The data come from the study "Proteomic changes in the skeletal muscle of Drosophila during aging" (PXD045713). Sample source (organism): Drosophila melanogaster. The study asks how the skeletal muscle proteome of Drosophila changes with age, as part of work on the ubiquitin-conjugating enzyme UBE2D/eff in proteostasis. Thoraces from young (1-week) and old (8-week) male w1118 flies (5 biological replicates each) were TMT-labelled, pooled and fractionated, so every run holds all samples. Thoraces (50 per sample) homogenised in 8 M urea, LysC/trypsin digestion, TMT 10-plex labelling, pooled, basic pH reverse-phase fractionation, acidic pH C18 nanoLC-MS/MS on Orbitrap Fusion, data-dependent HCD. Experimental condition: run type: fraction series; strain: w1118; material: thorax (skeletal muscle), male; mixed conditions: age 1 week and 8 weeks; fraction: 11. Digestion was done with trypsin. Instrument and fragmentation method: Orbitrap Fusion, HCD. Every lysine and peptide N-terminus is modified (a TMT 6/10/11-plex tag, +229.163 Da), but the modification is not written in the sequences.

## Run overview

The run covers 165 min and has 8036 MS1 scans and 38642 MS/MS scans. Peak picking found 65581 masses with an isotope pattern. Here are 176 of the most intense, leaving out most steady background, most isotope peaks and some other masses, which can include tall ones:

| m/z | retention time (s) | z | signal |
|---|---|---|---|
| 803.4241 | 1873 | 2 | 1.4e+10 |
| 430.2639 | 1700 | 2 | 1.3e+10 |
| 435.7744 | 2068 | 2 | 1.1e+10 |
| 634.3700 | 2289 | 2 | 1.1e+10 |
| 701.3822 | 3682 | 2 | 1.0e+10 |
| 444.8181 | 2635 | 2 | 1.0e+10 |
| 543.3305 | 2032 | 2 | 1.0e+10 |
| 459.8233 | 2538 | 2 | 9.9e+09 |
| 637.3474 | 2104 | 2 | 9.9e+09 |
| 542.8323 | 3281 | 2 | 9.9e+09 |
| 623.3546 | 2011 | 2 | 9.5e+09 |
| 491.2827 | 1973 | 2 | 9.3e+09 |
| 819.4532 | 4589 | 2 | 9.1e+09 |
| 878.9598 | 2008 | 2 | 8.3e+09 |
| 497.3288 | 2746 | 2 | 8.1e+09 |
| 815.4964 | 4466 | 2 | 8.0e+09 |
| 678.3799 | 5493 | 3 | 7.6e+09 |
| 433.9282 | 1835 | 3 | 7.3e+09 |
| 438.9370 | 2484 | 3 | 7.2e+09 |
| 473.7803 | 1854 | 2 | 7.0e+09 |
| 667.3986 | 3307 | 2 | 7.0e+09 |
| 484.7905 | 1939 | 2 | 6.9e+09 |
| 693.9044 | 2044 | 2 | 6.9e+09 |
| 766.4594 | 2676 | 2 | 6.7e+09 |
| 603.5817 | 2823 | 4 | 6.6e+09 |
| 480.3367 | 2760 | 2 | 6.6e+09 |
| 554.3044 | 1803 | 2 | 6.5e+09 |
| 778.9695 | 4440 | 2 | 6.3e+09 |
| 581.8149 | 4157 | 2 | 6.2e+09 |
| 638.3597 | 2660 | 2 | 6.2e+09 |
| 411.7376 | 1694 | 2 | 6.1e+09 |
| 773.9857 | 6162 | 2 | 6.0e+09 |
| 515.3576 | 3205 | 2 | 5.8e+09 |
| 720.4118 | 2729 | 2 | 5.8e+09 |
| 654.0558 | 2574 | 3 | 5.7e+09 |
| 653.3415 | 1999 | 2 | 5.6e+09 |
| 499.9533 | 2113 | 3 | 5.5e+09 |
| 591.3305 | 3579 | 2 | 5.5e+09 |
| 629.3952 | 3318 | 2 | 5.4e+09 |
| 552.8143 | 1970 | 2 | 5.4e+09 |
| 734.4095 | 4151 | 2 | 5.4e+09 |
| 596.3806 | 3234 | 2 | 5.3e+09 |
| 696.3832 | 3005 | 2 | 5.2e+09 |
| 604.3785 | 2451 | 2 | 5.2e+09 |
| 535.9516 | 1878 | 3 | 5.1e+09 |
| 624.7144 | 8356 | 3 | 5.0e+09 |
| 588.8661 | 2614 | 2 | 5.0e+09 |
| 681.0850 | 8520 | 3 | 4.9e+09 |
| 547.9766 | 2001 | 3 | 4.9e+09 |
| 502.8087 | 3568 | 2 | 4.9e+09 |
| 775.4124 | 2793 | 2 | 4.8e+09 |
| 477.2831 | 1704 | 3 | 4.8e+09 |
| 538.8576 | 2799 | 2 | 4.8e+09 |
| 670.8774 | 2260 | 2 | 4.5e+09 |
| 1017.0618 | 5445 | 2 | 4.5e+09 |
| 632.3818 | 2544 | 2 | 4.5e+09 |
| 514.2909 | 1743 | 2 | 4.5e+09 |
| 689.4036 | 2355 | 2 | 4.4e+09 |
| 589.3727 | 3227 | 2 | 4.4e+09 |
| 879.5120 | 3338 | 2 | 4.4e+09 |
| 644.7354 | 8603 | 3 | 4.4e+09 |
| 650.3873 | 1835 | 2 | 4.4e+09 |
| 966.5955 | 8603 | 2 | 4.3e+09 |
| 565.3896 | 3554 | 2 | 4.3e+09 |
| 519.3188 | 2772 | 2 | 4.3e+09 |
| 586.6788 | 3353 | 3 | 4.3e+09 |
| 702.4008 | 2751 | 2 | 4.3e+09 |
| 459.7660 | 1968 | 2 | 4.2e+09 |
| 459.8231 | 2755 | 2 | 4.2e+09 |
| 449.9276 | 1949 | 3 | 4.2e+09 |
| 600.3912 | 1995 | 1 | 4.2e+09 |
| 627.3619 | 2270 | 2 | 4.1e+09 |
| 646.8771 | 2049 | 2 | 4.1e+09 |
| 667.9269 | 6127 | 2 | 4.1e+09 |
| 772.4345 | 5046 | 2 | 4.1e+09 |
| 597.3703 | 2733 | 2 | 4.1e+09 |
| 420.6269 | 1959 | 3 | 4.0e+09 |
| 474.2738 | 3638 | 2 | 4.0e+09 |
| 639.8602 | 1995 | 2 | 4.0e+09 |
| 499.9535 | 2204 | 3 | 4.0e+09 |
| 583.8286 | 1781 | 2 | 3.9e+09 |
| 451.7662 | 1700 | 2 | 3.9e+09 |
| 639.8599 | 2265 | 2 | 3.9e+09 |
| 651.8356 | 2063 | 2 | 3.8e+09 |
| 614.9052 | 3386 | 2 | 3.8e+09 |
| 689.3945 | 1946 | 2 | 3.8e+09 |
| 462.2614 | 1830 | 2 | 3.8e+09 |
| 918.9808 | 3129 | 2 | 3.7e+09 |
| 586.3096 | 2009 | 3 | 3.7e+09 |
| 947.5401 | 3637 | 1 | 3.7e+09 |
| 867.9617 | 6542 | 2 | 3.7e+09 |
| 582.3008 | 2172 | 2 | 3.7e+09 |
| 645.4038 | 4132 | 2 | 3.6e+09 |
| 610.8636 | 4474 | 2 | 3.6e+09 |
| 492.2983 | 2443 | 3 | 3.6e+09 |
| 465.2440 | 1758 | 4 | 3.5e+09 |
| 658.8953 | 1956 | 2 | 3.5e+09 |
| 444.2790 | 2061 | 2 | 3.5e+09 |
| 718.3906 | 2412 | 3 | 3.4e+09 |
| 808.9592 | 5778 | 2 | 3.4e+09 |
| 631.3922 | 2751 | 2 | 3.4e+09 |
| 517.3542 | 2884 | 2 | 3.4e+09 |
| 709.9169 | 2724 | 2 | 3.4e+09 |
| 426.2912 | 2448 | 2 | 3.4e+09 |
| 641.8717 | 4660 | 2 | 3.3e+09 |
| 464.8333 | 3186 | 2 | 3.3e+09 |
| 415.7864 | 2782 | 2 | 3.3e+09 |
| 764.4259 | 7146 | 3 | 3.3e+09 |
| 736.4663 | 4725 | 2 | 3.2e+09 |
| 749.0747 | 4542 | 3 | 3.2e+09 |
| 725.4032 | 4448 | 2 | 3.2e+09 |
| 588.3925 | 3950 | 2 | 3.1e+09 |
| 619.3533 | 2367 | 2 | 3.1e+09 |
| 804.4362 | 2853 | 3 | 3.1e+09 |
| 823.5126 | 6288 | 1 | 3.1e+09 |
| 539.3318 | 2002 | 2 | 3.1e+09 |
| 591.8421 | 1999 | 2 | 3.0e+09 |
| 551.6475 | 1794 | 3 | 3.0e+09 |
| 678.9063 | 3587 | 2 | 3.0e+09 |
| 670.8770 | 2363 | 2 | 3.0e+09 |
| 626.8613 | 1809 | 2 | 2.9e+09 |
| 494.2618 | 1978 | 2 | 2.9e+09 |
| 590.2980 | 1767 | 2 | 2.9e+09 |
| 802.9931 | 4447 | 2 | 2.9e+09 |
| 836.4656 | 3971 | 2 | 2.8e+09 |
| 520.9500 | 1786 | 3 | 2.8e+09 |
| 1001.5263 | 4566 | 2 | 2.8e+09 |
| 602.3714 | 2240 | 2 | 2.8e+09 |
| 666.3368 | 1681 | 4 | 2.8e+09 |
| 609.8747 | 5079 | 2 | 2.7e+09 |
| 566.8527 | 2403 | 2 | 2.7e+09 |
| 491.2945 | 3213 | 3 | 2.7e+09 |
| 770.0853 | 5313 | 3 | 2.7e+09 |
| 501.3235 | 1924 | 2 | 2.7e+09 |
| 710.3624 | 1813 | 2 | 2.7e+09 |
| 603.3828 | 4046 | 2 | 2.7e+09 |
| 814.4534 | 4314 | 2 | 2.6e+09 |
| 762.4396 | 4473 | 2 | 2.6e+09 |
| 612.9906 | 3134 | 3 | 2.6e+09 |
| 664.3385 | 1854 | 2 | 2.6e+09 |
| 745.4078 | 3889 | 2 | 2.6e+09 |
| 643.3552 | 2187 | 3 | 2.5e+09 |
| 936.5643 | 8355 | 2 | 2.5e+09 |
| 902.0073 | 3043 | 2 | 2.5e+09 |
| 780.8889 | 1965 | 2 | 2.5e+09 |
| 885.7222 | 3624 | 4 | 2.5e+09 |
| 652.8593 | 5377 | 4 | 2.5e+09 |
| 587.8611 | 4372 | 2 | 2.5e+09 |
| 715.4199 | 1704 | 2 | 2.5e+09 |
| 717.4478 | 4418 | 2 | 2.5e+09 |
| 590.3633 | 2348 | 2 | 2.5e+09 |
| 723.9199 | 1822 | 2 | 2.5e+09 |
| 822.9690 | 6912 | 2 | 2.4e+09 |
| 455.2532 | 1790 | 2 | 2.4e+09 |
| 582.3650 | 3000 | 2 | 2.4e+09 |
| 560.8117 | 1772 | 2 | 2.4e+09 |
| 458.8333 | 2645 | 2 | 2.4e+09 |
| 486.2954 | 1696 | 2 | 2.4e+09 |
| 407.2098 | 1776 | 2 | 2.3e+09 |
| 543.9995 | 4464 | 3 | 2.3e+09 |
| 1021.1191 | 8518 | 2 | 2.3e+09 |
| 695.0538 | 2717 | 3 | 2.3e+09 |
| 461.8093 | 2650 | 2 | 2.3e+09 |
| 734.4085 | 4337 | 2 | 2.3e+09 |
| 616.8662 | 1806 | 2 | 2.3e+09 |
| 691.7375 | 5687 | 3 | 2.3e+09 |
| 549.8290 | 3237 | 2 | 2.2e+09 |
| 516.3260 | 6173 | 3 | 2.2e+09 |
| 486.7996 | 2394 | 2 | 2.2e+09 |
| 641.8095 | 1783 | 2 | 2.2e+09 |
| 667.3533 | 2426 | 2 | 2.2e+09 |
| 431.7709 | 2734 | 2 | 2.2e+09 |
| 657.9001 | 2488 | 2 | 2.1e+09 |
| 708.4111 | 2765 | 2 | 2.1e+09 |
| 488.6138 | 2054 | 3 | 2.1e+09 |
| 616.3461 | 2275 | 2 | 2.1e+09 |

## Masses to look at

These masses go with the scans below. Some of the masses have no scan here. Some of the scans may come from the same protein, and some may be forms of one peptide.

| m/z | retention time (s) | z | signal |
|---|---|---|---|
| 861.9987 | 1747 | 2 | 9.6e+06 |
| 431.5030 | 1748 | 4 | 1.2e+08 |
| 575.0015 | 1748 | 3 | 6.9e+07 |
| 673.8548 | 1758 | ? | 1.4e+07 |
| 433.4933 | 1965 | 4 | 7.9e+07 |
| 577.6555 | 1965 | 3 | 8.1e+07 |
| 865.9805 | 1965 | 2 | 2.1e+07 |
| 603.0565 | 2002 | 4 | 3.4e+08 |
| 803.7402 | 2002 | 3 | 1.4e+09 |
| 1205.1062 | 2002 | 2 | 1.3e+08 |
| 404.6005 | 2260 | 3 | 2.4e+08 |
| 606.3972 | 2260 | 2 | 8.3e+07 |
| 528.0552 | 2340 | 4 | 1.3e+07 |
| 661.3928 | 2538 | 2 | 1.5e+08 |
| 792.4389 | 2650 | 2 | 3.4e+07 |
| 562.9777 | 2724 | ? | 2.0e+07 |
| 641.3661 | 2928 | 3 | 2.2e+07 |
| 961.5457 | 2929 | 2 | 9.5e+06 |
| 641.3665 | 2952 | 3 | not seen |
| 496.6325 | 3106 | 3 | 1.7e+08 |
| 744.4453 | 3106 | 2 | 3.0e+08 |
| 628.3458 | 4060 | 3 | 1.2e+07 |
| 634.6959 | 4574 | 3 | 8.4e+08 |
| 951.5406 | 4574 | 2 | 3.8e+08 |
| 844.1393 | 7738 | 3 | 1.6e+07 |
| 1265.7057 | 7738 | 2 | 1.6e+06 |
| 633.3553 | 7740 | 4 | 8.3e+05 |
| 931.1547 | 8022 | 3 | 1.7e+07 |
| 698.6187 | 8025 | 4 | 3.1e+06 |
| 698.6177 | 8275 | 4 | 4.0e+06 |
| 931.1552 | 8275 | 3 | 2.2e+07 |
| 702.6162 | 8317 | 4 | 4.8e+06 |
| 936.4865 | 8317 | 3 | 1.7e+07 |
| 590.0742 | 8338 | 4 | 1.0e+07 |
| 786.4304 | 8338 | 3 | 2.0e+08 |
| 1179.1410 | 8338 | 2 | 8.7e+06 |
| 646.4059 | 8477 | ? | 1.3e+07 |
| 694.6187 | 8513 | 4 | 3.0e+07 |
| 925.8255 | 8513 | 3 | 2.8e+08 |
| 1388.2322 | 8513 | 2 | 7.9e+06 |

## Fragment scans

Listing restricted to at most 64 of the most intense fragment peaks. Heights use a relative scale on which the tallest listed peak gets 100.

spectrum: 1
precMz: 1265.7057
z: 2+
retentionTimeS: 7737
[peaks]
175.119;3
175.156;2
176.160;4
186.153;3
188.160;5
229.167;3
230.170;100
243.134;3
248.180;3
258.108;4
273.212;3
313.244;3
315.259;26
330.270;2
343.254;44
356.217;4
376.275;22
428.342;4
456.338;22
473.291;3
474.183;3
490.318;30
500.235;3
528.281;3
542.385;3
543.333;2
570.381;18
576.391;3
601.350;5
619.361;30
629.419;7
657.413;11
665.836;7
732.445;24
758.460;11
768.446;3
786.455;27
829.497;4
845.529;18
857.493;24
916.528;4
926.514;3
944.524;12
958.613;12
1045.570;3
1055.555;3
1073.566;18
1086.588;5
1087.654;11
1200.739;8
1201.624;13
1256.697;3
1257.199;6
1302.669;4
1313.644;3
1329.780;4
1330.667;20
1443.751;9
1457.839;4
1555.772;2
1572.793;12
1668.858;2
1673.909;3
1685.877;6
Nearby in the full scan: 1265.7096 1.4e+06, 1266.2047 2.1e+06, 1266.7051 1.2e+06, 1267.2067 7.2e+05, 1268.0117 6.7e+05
Sequences that fit:
1. IINSEASEQEIELLIENK | near certain, 99%
Peak annotations:
230.170 intact tag
243.134 int(EI)
258.108 int(EQ)
315.259 a1
343.254 b1
356.217 int(IEL)
376.275 y1
428.342 a2
456.338 b2
473.291 y2-NH3
474.183 int(SEQE)
490.318 y2
500.235 int(EQEI)
542.385 a3
570.381 b3
601.350 y3-H2O
619.361 y3
629.419 a4
657.413 b4
732.445 y4
758.460 a5
768.446 b5-H2O
786.455 b5
829.497 a6
845.529 y5
857.493 b6
916.528 a7
926.514 b7-H2O
944.524 b7
958.613 y6
1045.570 a8
1055.555 b8-H2O
1073.566 b8
1087.654 y7
1200.739 y8
1201.624 b9
1256.697 prec-H2O 2+
1257.199 prec-NH3 2+
1302.669 a10
1313.644 b10-NH3
1329.780 y9
1330.667 b10
1443.751 b11
1457.839 y10
1555.772 b12-NH3
1572.793 b12
1668.858 b13-NH3
1673.909 y12
1685.877 b13

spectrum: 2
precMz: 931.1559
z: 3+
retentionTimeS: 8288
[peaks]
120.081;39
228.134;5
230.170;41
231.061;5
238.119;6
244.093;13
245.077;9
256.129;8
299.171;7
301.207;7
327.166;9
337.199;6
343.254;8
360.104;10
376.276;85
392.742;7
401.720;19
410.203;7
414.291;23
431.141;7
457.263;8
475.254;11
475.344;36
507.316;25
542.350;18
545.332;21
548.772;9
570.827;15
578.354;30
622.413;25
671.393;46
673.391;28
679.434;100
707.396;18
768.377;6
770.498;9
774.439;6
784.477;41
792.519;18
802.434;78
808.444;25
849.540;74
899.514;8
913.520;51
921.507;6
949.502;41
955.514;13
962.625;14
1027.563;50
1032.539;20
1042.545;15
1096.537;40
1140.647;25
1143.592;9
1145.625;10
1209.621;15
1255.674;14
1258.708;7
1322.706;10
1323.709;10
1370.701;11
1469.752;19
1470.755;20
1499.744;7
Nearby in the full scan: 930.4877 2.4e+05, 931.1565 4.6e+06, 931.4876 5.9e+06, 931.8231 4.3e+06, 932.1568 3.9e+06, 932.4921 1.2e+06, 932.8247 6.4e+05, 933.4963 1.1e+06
Sequences that fit:
1. LAMQEFM(+15.99)ILPTGATSFTEAMK | near certain, 99%
Peak annotations:
120.081 imm F
230.170 intact tag
238.119 int(PTG-H2O)
256.129 int(PTG)
327.166 int(PTGA)
343.254 b1
376.276 y1
414.291 b2
507.316 y2
545.332 b3
578.354 y3
673.391 b4
707.396 y4
774.439 a5
802.434 b5
808.444 y5
921.507 a6
949.502 b6
955.514 y6
1032.539 b7-CH4SO
1042.545 y7
1096.537 b7
1143.592 y8
1145.625 b8-CH4SO
1209.621 b8
1258.708 b9-CH4SO
1322.706 b9
1323.709 b9 isotope
1469.752 y12
1470.755 y12 isotope

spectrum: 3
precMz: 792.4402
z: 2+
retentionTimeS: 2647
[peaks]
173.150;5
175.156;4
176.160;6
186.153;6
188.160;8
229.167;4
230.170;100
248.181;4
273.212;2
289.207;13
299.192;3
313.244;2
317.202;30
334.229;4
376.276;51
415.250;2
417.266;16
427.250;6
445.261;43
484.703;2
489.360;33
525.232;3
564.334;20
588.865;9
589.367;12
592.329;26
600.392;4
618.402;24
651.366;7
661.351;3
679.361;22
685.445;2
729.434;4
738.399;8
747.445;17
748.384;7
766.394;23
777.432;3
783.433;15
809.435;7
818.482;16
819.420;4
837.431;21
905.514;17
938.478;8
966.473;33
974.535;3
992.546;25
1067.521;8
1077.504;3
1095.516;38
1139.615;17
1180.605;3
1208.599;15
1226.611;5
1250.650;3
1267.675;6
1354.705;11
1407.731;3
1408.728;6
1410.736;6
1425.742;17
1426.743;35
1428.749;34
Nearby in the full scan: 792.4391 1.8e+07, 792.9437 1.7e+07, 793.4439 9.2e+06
Sequences that fit:
1. SQFSSAEELK | near certain, 99%
Peak annotations:
230.170 intact tag
289.207 a1
317.202 b1
376.276 y1
417.266 a2
427.250 b2-H2O
445.261 b2
489.360 y2
564.334 a3
592.329 b3
600.392 y3-H2O
618.402 y3
651.366 a4
661.351 b4-H2O
679.361 b4
729.434 y4-H2O
738.399 a5
747.445 y4
748.384 b5-H2O
766.394 b5
783.433 prec-H2O 2+
809.435 a6
818.482 y5
819.420 b6-H2O
837.431 b6
905.514 y6
938.478 a7
966.473 b7
974.535 y7-H2O
992.546 y7
1067.521 a8
1077.504 b8-H2O
1095.516 b8
1139.615 y8
1180.605 a9
1208.599 b9
1250.650 y9-NH3
1267.675 y9

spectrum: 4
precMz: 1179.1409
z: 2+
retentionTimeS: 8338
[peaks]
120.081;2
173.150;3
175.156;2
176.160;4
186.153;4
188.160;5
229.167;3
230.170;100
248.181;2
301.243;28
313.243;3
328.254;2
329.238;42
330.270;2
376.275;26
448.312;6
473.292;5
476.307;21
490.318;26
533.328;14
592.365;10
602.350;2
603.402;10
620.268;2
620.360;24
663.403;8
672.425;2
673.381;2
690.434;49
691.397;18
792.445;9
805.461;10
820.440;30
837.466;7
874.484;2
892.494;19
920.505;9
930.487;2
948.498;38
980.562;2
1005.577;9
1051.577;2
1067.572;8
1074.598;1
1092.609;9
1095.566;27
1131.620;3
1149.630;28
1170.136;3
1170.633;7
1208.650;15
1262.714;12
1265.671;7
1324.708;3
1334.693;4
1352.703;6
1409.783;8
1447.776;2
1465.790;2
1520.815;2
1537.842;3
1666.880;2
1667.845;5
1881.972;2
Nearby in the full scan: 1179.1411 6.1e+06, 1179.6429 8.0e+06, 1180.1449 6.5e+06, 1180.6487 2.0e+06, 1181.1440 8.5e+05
Sequences that fit:
1. VFGSAEQFLGSLSDSLNK | near certain, 99%
Peak annotations:
120.081 imm F
230.170 intact tag
301.243 a1
329.238 b1
376.275 y1
448.312 a2
473.292 y2-NH3
476.307 b2
490.318 y2
533.328 b3
592.365 a4
602.350 b4-H2O
603.402 y3
620.360 b4
663.403 a5
672.425 y4-H2O
673.381 b5-H2O
690.434 y4
691.397 b5
792.445 a6
805.461 y5
820.440 b6
874.484 y6-H2O
892.494 y6
920.505 a7
930.487 b7-H2O
948.498 b7
1005.577 y7
1067.572 a8
1074.598 y8-H2O
1092.609 y8
1095.566 b8
1131.620 y9-H2O
1149.630 y9
1170.136 prec-H2O 2+
1170.633 prec-NH3 2+
1208.650 b9
1262.714 y10
1265.671 b10
1324.708 a11
1334.693 b11-H2O
1352.703 b11
1409.783 y11
1447.776 b12-H2O
1465.790 b12
1520.815 y12-NH3
1537.842 y12
1666.880 y13
1667.845 b14
1881.972 y16

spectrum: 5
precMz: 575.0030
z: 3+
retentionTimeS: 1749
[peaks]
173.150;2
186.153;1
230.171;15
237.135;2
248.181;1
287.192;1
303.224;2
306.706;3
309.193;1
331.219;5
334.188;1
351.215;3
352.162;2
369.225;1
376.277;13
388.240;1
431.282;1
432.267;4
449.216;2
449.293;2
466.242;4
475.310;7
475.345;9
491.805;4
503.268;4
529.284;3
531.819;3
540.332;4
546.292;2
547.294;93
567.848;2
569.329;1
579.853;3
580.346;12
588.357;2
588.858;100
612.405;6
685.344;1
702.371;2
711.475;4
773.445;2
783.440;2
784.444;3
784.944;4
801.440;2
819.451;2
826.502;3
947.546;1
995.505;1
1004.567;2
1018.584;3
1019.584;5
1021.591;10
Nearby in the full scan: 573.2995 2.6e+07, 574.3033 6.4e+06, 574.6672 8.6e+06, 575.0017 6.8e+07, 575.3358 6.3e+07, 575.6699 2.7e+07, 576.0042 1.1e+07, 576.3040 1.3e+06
Sequences that fit:
1. TTDPPRDVHVK | near certain, 99%
Peak annotations:
230.171 intact tag
237.135 int(VH)
303.224 a1
306.706 y3 2+
331.219 b1
351.215 int(PPR)
352.162 int(DVH)
376.277 y1
432.267 b2
466.242 int(DPPR)
475.345 y2
491.805 y6 2+
529.284 b3-H2O
531.819 y7-NH3 2+
540.332 y7 2+
547.294 b3
569.329 prec-NH3 3+
579.853 y8-H2O 2+
580.346 y8-NH3 2+
588.858 y8 2+
612.405 y3
702.371 int(PPRDVH)
711.475 y4
826.502 y5
995.505 b7-NH3

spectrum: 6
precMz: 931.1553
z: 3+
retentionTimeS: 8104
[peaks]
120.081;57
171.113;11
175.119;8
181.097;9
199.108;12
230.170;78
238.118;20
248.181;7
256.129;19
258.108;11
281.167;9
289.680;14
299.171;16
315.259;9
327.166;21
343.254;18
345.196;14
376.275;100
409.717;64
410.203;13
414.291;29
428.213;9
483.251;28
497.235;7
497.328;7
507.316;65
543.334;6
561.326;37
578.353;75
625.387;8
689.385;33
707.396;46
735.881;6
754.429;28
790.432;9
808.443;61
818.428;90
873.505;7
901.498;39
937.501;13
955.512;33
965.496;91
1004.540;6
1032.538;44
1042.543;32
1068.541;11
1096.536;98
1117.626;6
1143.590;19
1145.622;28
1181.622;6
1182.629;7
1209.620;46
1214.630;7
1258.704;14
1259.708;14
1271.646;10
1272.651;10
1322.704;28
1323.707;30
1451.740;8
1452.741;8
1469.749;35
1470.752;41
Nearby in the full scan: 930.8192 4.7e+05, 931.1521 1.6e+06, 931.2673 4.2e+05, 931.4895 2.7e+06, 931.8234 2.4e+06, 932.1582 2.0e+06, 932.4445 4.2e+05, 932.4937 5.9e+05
The same precursor as scan 2, but 3 min earlier. A modification may sit on another residue here, which would move the fragments between the two sites. Shared peaks include scan 2's y2, y3, y4, y5, y6, y7, y8 and y12.
Sequences that fit:
1. LAM(+15.99)QEFMILPTGATSFTEAMK | near certain, 99%
Peak annotations:
120.081 imm F
171.113 int(PT-CO)
181.097 int(PT-H2O)
199.108 int(PT)
230.170 intact tag
238.118 int(PTG-H2O)
256.129 int(PTG)
258.108 int(QE)
281.167 y3-NH3 2+
289.680 y3 2+
315.259 a1
327.166 int(PTGA)
343.254 b1
345.196 y4-H2O 2+
376.275 y1
414.291 b2
428.213 int(PTGAT)
497.328 b3-CH4SO
507.316 y2
561.326 b3
578.353 y3
625.387 b4-CH4SO
689.385 b4
707.396 y4
754.429 b5-CH4SO
790.432 y5-H2O
808.443 y5
818.428 b5
901.498 b6-CH4SO
937.501 y6-H2O
955.512 y6
965.496 b6
1032.538 b7-CH4SO
1042.543 y7
1068.541 a7
1096.536 b7
1143.590 y8
1145.622 b8-CH4SO
1181.622 a8
1182.629 a8 isotope
1209.620 b8
1214.630 y9
1258.704 b9-CH4SO
1259.708 b9-CH4SO isotope
1271.646 y10
1272.651 y10 isotope
1322.704 b9
1323.707 b9 isotope
1451.740 y12-H2O
1452.741 y12-H2O isotope
1469.749 y12
1470.752 y12 isotope

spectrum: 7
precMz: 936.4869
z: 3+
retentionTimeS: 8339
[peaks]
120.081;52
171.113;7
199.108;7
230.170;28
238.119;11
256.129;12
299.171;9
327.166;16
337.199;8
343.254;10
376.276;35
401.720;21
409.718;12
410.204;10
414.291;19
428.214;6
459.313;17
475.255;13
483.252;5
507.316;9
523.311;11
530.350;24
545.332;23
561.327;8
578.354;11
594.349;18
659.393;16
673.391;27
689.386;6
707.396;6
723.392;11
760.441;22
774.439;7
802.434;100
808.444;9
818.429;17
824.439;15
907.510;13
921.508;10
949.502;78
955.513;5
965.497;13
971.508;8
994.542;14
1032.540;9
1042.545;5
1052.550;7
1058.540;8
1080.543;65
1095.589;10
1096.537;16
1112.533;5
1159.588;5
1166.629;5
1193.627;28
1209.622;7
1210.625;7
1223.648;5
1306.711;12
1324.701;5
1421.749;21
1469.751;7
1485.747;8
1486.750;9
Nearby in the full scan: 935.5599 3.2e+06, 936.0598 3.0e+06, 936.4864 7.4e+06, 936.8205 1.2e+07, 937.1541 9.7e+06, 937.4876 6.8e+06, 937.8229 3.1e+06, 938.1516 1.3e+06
Compared with scan 2, this peptide measures about 15.99 Da heavier. Shared peaks include scan 2's b2, b3, b4, b5, b6, b7, b8 and y1. Moved by the same mass: scan 2's y2 to 523.311, y3 to 594.349, y4 to 723.392, y5 to 824.439, y6 to 971.508.
Sequences that fit:
1. LAMQEFM(+15.99)ILPTGATSFTEAM(+15.99)K | very likely, 90%
Peak annotations:
120.081 imm F
171.113 int(PT-CO)
199.108 int(PT)
230.170 intact tag
238.119 int(PTG-H2O)
256.129 int(PTG)
327.166 int(PTGA)
343.254 b1
376.276 y1
414.291 b2
428.214 int(PTGAT)
459.313 y2-CH4SO
523.311 y2
530.350 y3-CH4SO
545.332 b3
594.349 y3
659.393 y4-CH4SO
673.391 b4
723.392 y4
760.441 y5-CH4SO
774.439 a5
802.434 b5
824.439 y5
907.510 y6-CH4SO
921.508 a6
949.502 b6
971.508 y6
994.542 y7-CH4SO
1032.540 b7-CH4SO
1058.540 y7
1095.589 y8-CH4SO
1096.537 b7
1159.588 y8
1166.629 y9-CH4SO
1209.622 b8
1210.625 b8 isotope
1223.648 y10-CH4SO
1324.701 y11-CH4SO
1421.749 y12-CH4SO
1485.747 y12
1486.750 y12 isotope

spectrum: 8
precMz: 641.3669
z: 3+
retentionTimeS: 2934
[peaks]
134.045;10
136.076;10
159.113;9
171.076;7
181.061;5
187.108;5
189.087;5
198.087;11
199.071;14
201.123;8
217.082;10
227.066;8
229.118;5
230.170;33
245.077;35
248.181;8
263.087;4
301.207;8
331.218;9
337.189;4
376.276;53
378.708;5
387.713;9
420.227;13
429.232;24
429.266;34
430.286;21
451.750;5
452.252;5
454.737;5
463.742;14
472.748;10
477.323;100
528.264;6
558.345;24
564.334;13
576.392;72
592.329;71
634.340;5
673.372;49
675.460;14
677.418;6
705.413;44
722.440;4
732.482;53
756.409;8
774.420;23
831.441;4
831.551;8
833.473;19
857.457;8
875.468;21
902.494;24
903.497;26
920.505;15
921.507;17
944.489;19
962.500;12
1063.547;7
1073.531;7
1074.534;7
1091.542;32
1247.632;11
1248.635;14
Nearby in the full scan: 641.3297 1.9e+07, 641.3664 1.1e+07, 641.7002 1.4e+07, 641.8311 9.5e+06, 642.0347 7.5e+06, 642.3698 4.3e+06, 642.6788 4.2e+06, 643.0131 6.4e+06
Sequences that fit:
1. TVQDTTSEVGVVTK | near certain, 99%
Peak annotations:
171.076 int(TS-H2O)
189.087 int(TS)
199.071 int(DT-H2O)
201.123 int(VT)
217.082 int(DT)
229.118 int(EV)
230.170 intact tag
331.218 b1
376.276 y1
430.286 b2
477.323 y2
558.345 b3
576.392 y3
673.372 b4
675.460 y4
732.482 y5
756.409 b5-H2O
774.420 b5
831.551 y6
857.457 b6-H2O
875.468 b6
944.489 b7-H2O
962.500 b7
1063.547 a8
1073.531 b8-H2O
1074.534 b8-H2O isotope
1091.542 b8
1247.632 b10
1248.635 b10 isotope

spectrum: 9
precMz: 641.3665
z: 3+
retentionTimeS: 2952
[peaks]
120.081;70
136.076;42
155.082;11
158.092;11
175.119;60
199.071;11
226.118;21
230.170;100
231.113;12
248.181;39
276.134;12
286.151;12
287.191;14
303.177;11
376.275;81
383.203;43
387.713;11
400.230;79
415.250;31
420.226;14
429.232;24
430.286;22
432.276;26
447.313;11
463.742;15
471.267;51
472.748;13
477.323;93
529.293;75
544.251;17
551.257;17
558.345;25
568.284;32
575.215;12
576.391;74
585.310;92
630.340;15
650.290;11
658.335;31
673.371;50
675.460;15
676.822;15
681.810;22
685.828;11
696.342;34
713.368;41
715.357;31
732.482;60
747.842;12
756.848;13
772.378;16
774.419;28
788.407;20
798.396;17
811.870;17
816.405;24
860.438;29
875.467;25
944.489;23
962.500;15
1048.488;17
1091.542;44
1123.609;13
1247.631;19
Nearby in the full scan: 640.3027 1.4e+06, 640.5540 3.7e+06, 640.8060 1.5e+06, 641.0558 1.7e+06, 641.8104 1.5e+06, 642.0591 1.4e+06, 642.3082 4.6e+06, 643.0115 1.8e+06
Same precursor as scan 8 and at about the same time. The peaks in common include that scan's b7, b8, b10, y1, y2, y3, y4 and y5.
Sequences that fit:
1. TVQDTTSEVGVVTK | near certain, 99%
Peak annotations:
230.170 intact tag
376.275 y1
430.286 b2
477.323 y2
558.345 b3
576.391 y3
673.371 b4
675.460 y4
732.482 y5
774.419 b5
875.467 b6
944.489 b7-H2O
962.500 b7
1091.542 b8
1247.631 b10

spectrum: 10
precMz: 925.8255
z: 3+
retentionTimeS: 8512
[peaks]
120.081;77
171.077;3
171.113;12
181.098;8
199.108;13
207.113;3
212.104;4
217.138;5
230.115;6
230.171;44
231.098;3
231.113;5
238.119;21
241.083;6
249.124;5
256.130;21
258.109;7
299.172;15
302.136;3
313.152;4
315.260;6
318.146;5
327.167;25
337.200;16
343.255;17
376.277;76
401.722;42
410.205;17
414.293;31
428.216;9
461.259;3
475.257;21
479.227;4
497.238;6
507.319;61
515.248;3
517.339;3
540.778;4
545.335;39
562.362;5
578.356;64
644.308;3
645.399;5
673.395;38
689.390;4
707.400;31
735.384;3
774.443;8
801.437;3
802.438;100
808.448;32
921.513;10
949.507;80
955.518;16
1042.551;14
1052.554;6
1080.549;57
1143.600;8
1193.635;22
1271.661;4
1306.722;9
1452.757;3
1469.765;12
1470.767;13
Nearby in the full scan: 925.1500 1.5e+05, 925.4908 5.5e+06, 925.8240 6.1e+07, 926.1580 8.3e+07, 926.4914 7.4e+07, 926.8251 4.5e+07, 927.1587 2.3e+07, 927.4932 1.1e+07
Against scan 6, the neutral mass is about 15.99 Da lighter. Shared peaks include scan 6's y3, y4, y5, y6, y7, y8, y10 and y12. Shifted by that mass: that scan's b3 to 545.335, b4 to 673.395, b5 to 802.438, b6 to 949.507, b7 to 1080.549.
Sequences that fit:
1. LAMQEFMILPTGATSFTEAMK | near certain, 99%
Peak annotations:
120.081 imm F
171.113 int(PT-CO)
181.098 int(PT-H2O)
199.108 int(PT)
212.104 int(TGA-H2O)
230.115 int(TGA)
230.171 intact tag
231.098 int(TE)
231.113 int(FT-H2O)
238.119 int(PTG-H2O)
249.124 int(FT)
256.130 int(PTG)
258.109 int(QE)
302.136 int(TEA)
315.260 a1
327.167 int(PTGA)
343.255 b1
376.277 y1
414.293 b2
428.216 int(PTGAT)
507.319 y2
515.248 int(PTGATS)
517.339 a3
545.335 b3
578.356 y3
645.399 a4
673.395 b4
689.390 y4-H2O
707.400 y4
735.384 y12 2+
774.443 a5
802.438 b5
808.448 y5
921.513 a6
949.507 b6
955.518 y6
1042.551 y7
1052.554 a7
1080.549 b7
1143.600 y8
1193.635 b8
1271.661 y10
1306.722 b9
1469.765 y12
1470.767 y12 isotope

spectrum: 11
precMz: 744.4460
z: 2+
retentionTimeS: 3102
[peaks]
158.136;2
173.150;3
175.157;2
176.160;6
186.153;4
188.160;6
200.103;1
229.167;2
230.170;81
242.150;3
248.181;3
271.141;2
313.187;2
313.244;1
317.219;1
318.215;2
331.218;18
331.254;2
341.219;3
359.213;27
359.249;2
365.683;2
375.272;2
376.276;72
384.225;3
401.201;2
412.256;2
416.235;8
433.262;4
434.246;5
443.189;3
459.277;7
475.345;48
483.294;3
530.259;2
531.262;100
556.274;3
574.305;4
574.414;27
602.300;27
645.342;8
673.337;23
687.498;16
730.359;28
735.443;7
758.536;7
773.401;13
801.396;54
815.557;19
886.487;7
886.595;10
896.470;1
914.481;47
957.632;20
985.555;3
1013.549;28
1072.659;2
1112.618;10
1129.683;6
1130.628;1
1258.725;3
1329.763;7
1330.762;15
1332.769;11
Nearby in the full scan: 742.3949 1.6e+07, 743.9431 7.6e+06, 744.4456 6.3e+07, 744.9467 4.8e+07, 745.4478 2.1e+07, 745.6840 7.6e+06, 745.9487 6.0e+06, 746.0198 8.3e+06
Sequences that fit:
1. EGDAAGALVVK | near certain, 99%
Peak annotations:
200.103 int(AAG)
230.170 intact tag
242.150 int(GAL)
271.141 int(AAGA)
313.187 int(AGAL)
331.218 a1
341.219 int(GALV)
359.213 b1
359.249 y1-NH3
376.276 y1
416.235 b2
475.345 y2
531.262 b3
574.305 a4
574.414 y3
602.300 b4
645.342 a5
673.337 b5
687.498 y4
730.359 b6
735.443 prec-H2O 2+
758.536 y5
773.401 a7
801.396 b7
815.557 y6
886.487 a8
886.595 y7
896.470 b8-H2O
914.481 b8
957.632 y8
985.555 a9
1013.549 b9
1072.659 y9
1112.618 b10
1129.683 y10

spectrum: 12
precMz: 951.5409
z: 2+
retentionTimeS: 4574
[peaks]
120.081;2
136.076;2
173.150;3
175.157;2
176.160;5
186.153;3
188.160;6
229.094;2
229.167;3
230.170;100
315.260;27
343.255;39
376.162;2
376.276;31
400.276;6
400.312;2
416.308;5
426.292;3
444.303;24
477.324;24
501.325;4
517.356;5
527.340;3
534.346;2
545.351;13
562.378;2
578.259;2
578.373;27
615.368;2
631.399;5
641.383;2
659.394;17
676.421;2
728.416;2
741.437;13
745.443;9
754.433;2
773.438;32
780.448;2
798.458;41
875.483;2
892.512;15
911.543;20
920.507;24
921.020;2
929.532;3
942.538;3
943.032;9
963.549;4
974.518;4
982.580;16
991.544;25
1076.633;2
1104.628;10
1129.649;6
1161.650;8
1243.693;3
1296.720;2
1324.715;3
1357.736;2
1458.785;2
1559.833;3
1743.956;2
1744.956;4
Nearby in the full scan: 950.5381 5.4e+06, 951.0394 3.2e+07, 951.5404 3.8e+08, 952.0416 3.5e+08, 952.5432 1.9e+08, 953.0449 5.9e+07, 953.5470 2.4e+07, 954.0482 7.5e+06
Sequences that fit:
1. LTTNNFALGYTTK | near certain, 99%
Peak annotations:
120.081 imm F
136.076 imm Y
229.094 int(NN)
230.170 intact tag
315.260 a1
343.255 b1
376.162 int(NNF)
376.276 y1
416.308 a2
426.292 b2-H2O
444.303 b2
477.324 y2
517.356 a3
527.340 b3-H2O
545.351 b3
578.373 y3
631.399 a4
641.383 b4-H2O
659.394 b4
741.437 y4
745.443 a5
773.438 b5
780.448 y5-H2O
798.458 y5
892.512 a6
911.543 y6
920.507 b6
942.538 prec-H2O 2+
943.032 prec-NH3 2+
963.549 a7
974.518 b7-NH3
982.580 y7
991.544 b7
1076.633 a8
1104.628 b8
1129.649 y8
1161.650 b9
1243.693 y9
1296.720 a10
1324.715 b10
1357.736 y10
1458.785 y11
1559.833 y12

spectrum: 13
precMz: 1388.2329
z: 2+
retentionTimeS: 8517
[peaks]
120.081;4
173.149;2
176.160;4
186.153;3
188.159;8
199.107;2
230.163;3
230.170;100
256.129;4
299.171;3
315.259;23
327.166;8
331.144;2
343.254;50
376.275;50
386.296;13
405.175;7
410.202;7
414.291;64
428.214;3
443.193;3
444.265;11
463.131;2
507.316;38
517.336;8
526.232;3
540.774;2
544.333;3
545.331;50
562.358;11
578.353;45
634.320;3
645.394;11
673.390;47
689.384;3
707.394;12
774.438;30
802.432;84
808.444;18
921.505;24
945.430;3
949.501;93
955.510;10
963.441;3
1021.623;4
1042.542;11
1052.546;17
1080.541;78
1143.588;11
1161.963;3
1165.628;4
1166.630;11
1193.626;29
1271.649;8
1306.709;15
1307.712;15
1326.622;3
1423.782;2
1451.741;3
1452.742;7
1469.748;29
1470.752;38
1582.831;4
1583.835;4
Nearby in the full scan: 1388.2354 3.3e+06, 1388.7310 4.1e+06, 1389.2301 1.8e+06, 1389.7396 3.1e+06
The same neutral mass as scan 10, in a different charge state and at about the same time. Recurring here: scan 10's y3, y4, y5, y6, y7, y8, y10 and y12.
Sequences that fit:
1. LAMQEFMILPTGATSFTEAMK | near certain, 99%
Peak annotations:
120.081 imm F
199.107 int(PT)
230.170 intact tag
256.129 int(PTG)
315.259 a1
327.166 int(PTGA)
331.144 int(AMQ)
343.254 b1
376.275 y1
386.296 a2
405.175 int(QEF)
414.291 b2
428.214 int(PTGAT)
507.316 y2
517.336 a3
545.331 b3
578.353 y3
645.394 a4
673.390 b4
689.384 y4-H2O
707.394 y4
774.438 a5
802.432 b5
808.444 y5
921.505 a6
949.501 b6
955.510 y6
1042.542 y7
1052.546 a7
1080.541 b7
1143.588 y8
1165.628 a8
1193.626 b8
1271.649 y10
1306.709 b9
1307.712 b9 isotope
1451.741 y12-H2O
1469.748 y12
1470.752 y12 isotope
1582.831 y13
1583.835 y13 isotope

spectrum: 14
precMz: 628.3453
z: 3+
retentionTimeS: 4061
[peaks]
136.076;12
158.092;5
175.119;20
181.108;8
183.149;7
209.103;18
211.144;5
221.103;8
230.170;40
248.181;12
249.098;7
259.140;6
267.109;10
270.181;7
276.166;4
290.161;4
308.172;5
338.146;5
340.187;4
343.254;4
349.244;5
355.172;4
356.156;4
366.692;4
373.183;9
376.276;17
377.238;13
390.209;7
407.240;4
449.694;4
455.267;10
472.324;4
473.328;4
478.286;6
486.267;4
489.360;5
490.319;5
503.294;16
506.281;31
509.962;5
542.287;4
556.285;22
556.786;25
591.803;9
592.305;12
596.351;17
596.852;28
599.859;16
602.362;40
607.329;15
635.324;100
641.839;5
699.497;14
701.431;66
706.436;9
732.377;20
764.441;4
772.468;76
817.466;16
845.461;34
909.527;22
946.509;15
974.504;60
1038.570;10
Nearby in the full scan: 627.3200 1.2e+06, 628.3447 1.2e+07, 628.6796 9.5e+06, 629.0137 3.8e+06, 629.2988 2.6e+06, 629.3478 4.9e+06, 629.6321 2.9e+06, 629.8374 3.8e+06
Sequences that fit:
1. FEEPLEHAVVINTR | near certain, 99%
Peak annotations:
158.092 y1-NH3
175.119 y1
181.108 int(HA-CO)
183.149 int(PL-CO)
209.103 int(HA)
211.144 int(PL)
230.170 intact tag
249.098 int(EH-H2O)
259.140 y2-NH3
267.109 int(EH)
270.181 int(AVV)
276.166 y2
308.172 int(HAV)
338.146 int(EHA)
340.187 int(EPL)
349.244 a1
373.183 y3-NH3
377.238 b1
390.209 y3
407.240 int(HAVV)
455.267 y8 2+
478.286 a2
486.267 y4-NH3
503.294 y4
506.281 b2
556.285 b7 2+
556.786 b7 2+ isotope
591.803 b8 2+
592.305 b8 2+ isotope
602.362 y5
607.329 a3
635.324 b3
701.431 y6
732.377 b4
772.468 y7
817.466 a5
845.461 b5
909.527 y8
946.509 a6
974.504 b6
1038.570 y9

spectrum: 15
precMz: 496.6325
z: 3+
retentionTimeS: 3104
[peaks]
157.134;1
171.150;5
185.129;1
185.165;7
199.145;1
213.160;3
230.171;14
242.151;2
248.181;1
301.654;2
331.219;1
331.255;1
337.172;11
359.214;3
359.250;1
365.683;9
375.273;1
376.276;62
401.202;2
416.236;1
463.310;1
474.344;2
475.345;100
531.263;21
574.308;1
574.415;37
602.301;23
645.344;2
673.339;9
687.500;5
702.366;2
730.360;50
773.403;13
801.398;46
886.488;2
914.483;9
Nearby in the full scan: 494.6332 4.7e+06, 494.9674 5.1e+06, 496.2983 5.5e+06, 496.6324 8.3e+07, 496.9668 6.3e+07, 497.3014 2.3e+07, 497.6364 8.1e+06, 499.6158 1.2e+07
Same neutral mass as scan 11, at another charge and at about the same time. Recurring here: scan 11's b5, b6, b7, b8, y1, y2, y3 and y4.
Sequences that fit:
1. EGDAAGALVVK | near certain, 99%
Peak annotations:
157.134 int(AL-CO)
171.150 int(VV-CO)
185.129 int(AL)
185.165 int(LV-CO)
199.145 int(VV)
213.160 int(LV)
230.171 intact tag
242.151 int(GAL)
331.219 a1
359.214 b1
359.250 y1-NH3
376.276 y1
416.236 b2
475.345 y2
531.263 b3
574.308 a4
574.415 y3
602.301 b4
645.344 a5
673.339 b5
687.500 y4
702.366 a6
730.360 b6
773.403 a7
801.398 b7
886.488 a8
914.483 b8

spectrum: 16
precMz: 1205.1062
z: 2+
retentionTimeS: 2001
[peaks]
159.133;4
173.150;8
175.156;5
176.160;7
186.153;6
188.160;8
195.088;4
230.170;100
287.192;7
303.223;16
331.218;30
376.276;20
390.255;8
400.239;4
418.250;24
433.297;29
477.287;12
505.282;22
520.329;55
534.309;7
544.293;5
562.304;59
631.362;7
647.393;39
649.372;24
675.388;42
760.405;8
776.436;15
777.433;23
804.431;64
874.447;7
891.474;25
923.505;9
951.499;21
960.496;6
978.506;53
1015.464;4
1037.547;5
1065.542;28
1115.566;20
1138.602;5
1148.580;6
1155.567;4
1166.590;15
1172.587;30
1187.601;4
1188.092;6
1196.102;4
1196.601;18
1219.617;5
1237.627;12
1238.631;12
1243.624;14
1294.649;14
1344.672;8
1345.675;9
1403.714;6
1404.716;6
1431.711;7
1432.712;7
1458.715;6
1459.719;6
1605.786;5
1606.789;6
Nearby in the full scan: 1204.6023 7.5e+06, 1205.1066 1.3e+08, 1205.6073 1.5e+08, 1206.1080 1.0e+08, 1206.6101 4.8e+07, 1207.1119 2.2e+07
Sequences that fit:
1. TSSGIEFNTAGHSNQESGK | near certain, 99%
Peak annotations:
195.088 int(GH)
230.170 intact tag
303.223 a1
331.218 b1
376.276 y1
390.255 a2
400.239 b2-H2O
418.250 b2
433.297 y2
477.287 a3
505.282 b3
520.329 y3
534.309 a4
544.293 b4-H2O
562.304 b4
631.362 y4-H2O
647.393 a5
649.372 y4
675.388 b5
760.405 y5-NH3
776.436 a6
777.433 y5
804.431 b6
874.447 y6-NH3
891.474 y6
923.505 a7
951.499 b7
960.496 y7-H2O
978.506 y7
1037.547 a8
1065.542 b8
1115.566 y8
1138.602 a9
1148.580 b9-H2O
1155.567 y9-NH3
1166.590 b9
1172.587 y9
1196.102 prec-H2O 2+
1196.601 prec-NH3 2+
1219.617 b10-H2O
1237.627 b10
1238.631 b10 isotope
1243.624 y10
1294.649 b11
1344.672 y11
1345.675 y11 isotope
1403.714 a12
1404.716 a12 isotope
1431.711 b12
1432.712 b12 isotope
1458.715 y12
1459.719 y12 isotope
1605.786 y13
1606.789 y13 isotope

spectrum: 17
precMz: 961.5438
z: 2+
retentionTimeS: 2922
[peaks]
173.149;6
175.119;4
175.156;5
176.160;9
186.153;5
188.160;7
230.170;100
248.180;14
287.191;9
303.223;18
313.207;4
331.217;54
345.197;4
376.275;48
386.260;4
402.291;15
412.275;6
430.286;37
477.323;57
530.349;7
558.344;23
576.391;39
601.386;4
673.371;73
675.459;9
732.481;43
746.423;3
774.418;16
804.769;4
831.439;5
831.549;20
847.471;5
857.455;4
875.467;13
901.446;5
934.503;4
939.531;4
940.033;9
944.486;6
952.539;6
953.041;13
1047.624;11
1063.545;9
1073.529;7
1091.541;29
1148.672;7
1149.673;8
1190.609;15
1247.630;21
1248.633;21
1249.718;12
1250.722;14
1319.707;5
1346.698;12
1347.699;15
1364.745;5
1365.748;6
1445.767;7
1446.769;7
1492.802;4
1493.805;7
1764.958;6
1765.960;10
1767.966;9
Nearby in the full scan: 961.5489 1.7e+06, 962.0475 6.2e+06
Same neutral mass as scan 9, in a different charge state and at about the same time. Recurring here: scan 9's b6, b8, b10, y1, y2, y3, y4 and y5.
Sequences that fit:
1. TVQDTTSEVGVVTK | near certain, 99%
Peak annotations:
230.170 intact tag
303.223 a1
331.217 b1
376.275 y1
402.291 a2
412.275 b2-H2O
430.286 b2
477.323 y2
530.349 a3
558.344 b3
576.391 y3
673.371 b4
675.459 y4
732.481 y5
746.423 a5
774.418 b5
831.549 y6
847.471 a6
857.455 b6-H2O
875.467 b6
944.486 b7-H2O
952.539 prec-H2O 2+
953.041 prec-H2O 2+ isotope
1047.624 y8
1063.545 a8
1073.529 b8-H2O
1091.541 b8
1148.672 y9
1149.673 y9 isotope
1190.609 b9
1247.630 b10
1248.633 b10 isotope
1249.718 y10
1250.722 y10 isotope
1346.698 b11
1347.699 b11 isotope
1364.745 y11
1365.748 y11 isotope
1445.767 b12
1446.769 b12 isotope
1492.802 y12

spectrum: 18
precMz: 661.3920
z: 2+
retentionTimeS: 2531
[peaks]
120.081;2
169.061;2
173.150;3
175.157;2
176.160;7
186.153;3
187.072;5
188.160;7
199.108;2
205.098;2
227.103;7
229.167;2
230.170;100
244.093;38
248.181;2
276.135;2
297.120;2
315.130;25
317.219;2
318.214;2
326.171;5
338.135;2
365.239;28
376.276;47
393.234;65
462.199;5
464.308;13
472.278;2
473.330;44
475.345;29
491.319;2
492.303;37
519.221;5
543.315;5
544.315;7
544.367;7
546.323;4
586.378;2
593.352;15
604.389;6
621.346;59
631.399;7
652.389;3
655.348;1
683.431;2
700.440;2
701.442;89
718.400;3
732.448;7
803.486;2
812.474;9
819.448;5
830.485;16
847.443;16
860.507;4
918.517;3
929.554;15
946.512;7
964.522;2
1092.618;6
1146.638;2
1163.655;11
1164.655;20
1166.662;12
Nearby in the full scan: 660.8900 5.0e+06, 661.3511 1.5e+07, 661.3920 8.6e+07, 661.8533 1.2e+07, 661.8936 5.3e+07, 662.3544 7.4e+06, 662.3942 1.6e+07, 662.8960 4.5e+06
Sequences that fit:
1. YVEPEVK | near certain, 99%
Peak annotations:
199.108 int(EP-CO)
227.103 int(EP)
230.170 intact tag
326.171 int(VEP)
365.239 a1
376.276 y1
393.234 b1
464.308 a2
475.345 y2
492.303 b2
586.378 y3-H2O
593.352 a3
604.389 y3
621.346 b3
652.389 prec-H2O 2+
683.431 y4-H2O
701.442 y4
718.400 b4
812.474 y5-H2O
819.448 a5
830.485 y5
847.443 b5
918.517 a6
929.554 y6
946.512 b6

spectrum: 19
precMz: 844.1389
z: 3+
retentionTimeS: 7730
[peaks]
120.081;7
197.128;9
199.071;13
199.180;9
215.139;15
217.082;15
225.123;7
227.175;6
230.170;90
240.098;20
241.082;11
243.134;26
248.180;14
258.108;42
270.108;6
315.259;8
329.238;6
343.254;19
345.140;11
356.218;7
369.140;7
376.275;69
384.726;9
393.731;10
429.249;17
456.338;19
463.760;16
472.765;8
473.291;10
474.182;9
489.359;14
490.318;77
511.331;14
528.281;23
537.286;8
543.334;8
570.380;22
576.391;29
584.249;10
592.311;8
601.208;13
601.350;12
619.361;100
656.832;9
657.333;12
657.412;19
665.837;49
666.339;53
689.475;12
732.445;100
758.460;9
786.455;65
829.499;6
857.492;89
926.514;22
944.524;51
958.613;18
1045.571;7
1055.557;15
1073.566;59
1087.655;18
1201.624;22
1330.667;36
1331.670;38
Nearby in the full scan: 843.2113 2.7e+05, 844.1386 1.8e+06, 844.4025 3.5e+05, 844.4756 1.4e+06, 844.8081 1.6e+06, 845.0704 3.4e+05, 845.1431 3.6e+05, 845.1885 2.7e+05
Same neutral mass as scan 1, in a different charge state and at about the same time. The peaks in common include scan 1's b9, b10, y1, y2, y3, y4, y6 and y7.
Sequences that fit:
1. IINSEASEQEIELLIENK | near certain, 99%
Peak annotations:
199.071 int(SE-H2O)
199.180 int(LL-CO)
215.139 int(EI-CO)
217.082 int(SE)
225.123 int(EI-H2O)
227.175 int(LL)
230.170 intact tag
240.098 int(EQ-H2O)
243.134 int(EI)
258.108 int(EQ)
315.259 a1
343.254 b1
345.140 int(SEQ)
356.218 int(IEL)
376.275 y1
456.338 b2
473.291 y2-NH3
474.182 int(SEQE)
490.318 y2
570.380 b3
601.350 y3-H2O
619.361 y3
657.412 b4
732.445 y4
758.460 a5
786.455 b5
829.499 a6
857.492 b6
926.514 b7-H2O
944.524 b7
958.613 y6
1045.571 a8
1055.557 b8-H2O
1073.566 b8
1087.655 y7
1201.624 b9
1330.667 b10
1331.670 b10 isotope

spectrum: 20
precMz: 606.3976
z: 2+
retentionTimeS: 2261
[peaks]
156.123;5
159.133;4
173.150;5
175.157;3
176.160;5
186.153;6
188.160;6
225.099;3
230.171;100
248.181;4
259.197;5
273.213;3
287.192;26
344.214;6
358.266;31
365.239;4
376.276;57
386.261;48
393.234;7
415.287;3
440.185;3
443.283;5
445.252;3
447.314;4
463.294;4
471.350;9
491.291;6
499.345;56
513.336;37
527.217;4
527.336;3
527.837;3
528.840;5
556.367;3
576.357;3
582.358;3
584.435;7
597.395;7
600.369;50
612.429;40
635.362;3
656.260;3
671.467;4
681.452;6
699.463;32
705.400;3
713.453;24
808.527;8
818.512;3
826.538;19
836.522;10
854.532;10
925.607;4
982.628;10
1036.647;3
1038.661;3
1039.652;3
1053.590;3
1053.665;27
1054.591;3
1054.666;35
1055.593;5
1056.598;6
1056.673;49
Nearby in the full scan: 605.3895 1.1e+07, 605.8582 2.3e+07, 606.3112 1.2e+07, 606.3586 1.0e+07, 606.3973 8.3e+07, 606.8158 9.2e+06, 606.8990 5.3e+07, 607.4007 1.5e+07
Sequences that fit:
1. GVLLSHK | near certain, 99%
Peak annotations:
225.099 int(SH)
230.171 intact tag
259.197 a1
287.192 b1
358.266 a2
376.276 y1
386.261 b2
471.350 a3
499.345 b3
513.336 y2
582.358 y3-H2O
584.435 a4
597.395 prec-H2O 2+
600.369 y3
612.429 b4
671.467 a5
681.452 b5-H2O
699.463 b5
713.453 y4
808.527 y5-H2O
818.512 b6-H2O
826.538 y5
836.522 b6
925.607 y6

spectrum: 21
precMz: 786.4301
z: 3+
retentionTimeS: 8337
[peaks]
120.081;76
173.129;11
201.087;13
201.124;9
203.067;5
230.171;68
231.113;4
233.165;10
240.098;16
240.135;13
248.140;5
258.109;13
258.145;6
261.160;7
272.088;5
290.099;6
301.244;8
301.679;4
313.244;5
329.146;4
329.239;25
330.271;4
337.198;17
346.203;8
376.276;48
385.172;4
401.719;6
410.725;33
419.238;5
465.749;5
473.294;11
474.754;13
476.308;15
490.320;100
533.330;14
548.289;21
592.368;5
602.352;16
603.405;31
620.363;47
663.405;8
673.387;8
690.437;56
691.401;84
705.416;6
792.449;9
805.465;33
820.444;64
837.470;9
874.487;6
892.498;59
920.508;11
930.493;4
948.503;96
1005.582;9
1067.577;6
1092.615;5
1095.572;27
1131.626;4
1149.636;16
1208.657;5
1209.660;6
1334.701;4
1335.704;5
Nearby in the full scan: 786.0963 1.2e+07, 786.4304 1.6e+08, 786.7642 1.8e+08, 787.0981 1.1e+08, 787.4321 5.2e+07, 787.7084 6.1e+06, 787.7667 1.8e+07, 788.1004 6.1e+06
Same neutral mass as scan 4, in a different charge state and at about the same time. Recurring here: that scan's y2, y3, y4, y5, y6, y7, y8 and y9.
Sequences that fit:
1. VFGSAEQFLGSLSDSLNK | near certain, 99%
Peak annotations:
120.081 imm F
173.129 int(SL-CO)
201.087 int(AE)
201.124 int(SL)
203.067 int(SD)
230.171 intact tag
233.165 int(FL-CO)
240.098 int(EQ-H2O)
240.135 int(LGS-H2O)
258.109 int(EQ)
258.145 int(LGS)
261.160 int(FL)
272.088 int(SDS-H2O)
290.099 int(SDS)
301.244 a1
329.146 int(AEQ)
329.239 b1
376.276 y1
473.294 y2-NH3
476.308 b2
490.320 y2
533.330 b3
592.368 a4
602.352 b4-H2O
603.405 y3
620.363 b4
663.405 a5
673.387 b5-H2O
690.437 y4
691.401 b5
792.449 a6
805.465 y5
820.444 b6
874.487 y6-H2O
892.498 y6
920.508 a7
930.493 b7-H2O
948.503 b7
1005.582 y7
1067.577 a8
1092.615 y8
1095.572 b8
1131.626 y9-H2O
1149.636 y9
1208.657 b9
1209.660 b9 isotope
1334.701 b11-H2O
1335.704 b11-H2O isotope

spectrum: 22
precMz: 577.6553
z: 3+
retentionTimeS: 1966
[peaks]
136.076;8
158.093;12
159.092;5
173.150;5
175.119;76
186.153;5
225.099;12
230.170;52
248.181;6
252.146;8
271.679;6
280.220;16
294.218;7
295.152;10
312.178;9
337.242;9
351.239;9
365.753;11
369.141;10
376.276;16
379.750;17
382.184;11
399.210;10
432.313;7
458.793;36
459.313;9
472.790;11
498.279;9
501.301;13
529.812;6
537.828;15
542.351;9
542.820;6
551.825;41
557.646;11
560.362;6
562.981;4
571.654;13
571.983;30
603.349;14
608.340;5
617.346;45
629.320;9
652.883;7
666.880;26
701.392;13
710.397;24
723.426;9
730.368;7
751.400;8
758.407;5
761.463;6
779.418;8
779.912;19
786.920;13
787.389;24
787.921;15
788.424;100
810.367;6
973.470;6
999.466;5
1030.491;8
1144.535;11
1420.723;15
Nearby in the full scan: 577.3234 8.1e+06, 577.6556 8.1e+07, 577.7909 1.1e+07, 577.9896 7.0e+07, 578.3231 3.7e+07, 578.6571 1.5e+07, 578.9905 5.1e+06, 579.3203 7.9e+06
Sequences that fit:
1. KNGWGTMVSHR | near certain, 99%
Peak annotations:
158.093 y1-NH3
159.092 imm W
175.119 y1
225.099 int(SH)
230.170 intact tag
294.218 b1 2+
295.152 y2-NH3
312.178 y2
351.239 b2 2+
379.750 b3 2+
382.184 y3-NH3
399.210 y3
472.790 b4 2+
498.279 y4
501.301 b5 2+
542.820 b6-H2O 2+
551.825 b6 2+
571.654 prec-H2O 3+
571.983 prec-NH3 3+
608.340 b7-H2O 2+
617.346 b7 2+
629.320 y5
666.880 b8 2+
701.392 b9-H2O 2+
710.397 b9 2+
730.368 y6
787.389 y7
973.470 y8
1030.491 y9
1144.535 y10

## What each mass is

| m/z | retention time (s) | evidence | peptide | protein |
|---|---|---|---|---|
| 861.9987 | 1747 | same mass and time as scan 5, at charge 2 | TTDPPRDVHVK | Acsl |
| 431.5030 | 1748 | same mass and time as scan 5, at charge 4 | TTDPPRDVHVK | Acsl |
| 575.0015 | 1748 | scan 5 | TTDPPRDVHVK | Acsl |
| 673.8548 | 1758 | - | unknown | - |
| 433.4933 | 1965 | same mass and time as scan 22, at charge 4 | KNGWGTMVSHR | Eno |
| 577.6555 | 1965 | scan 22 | KNGWGTMVSHR | Eno |
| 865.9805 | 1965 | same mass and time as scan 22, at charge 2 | KNGWGTMVSHR | Eno |
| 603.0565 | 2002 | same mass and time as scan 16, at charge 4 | TSSGIEFNTAGHSNQESGK | porin |
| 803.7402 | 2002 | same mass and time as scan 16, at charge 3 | TSSGIEFNTAGHSNQESGK | porin |
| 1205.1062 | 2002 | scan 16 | TSSGIEFNTAGHSNQESGK | porin |
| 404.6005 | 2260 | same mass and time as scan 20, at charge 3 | GVLLSHK | Acsl |
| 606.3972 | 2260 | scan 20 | GVLLSHK | Acsl |
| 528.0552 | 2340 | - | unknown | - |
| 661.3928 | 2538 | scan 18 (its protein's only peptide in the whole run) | YVEPEVK | Uncharacterized protein, isoform A (A0A0B4K6J9) (rests on one peptide) |
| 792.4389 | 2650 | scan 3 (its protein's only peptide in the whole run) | SQFSSAEELK | santa-maria-RA (rests on one peptide) |
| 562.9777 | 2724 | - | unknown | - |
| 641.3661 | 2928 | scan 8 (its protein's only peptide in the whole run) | TVQDTTSEVGVVTK | eIF2B-gamma-RA (rests on one peptide) |
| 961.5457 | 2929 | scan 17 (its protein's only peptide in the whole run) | TVQDTTSEVGVVTK | eIF2B-gamma-RA (rests on one peptide) |
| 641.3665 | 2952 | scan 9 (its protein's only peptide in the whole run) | TVQDTTSEVGVVTK | eIF2B-gamma-RA (rests on one peptide) |
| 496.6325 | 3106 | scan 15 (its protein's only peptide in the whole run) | EGDAAGALVVK | MIP06114p (C1C3H7) (rests on one peptide) |
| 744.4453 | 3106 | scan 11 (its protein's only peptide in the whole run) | EGDAAGALVVK | MIP06114p (C1C3H7) (rests on one peptide) |
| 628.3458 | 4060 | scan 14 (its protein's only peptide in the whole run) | FEEPLEHAVVINTR | Fatty acyl-CoA reductase (Q9VG86) (rests on one peptide) |
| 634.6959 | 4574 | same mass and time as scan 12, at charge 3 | LTTNNFALGYTTK | porin |
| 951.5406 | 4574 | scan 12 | LTTNNFALGYTTK | porin |
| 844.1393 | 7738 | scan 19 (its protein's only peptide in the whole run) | IINSEASEQEIELLIENK | Syx4 (rests on one peptide) |
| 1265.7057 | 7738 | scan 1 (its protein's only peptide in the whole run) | IINSEASEQEIELLIENK | Syx4 (rests on one peptide) |
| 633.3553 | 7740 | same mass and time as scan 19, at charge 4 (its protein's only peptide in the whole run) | IINSEASEQEIELLIENK | Syx4 (rests on one peptide) |
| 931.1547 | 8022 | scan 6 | LAM(+15.99)QEFMILPTGATSFTEAMK | Eno |
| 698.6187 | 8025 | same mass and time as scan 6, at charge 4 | LAM(+15.99)QEFMILPTGATSFTEAMK | Eno |
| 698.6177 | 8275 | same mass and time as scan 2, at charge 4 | LAMQEFM(+15.99)ILPTGATSFTEAMK | Eno |
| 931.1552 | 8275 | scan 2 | LAMQEFM(+15.99)ILPTGATSFTEAMK | Eno |
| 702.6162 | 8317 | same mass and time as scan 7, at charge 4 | LAMQEFM(+15.99)ILPTGATSFTEAM(+15.99)K | Eno |
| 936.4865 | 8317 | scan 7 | LAMQEFM(+15.99)ILPTGATSFTEAM(+15.99)K | Eno |
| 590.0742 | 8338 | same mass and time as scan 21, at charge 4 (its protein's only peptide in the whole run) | VFGSAEQFLGSLSDSLNK | GH04232p (Q9VPZ5) (rests on one peptide) |
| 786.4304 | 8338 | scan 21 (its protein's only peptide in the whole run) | VFGSAEQFLGSLSDSLNK | GH04232p (Q9VPZ5) (rests on one peptide) |
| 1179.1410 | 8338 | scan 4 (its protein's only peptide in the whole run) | VFGSAEQFLGSLSDSLNK | GH04232p (Q9VPZ5) (rests on one peptide) |
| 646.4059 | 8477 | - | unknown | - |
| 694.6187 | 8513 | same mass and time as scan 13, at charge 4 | LAMQEFMILPTGATSFTEAMK | Eno |
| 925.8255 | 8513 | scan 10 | LAMQEFMILPTGATSFTEAMK | Eno |
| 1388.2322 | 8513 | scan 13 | LAMQEFMILPTGATSFTEAMK | Eno |

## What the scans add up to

- Scans 2, 6, 7, 10, 13 and 22: 2 peptides of Enolase (Eno, P15007). These scans cover residues 230-250 and 430-440 of its 500 residues.
- Scans 5 and 20: 2 peptides of long-chain-fatty-acid--CoA ligase (Acsl, A0A0B4KFE4). These scans cover residues 81-91 and 306-312 of its 728 residues.
- Scans 12 and 16: 2 peptides of Voltage-dependent anion-selective channel (porin, Q94920). These scans cover residues 34-52 and 163-175 of its 282 residues.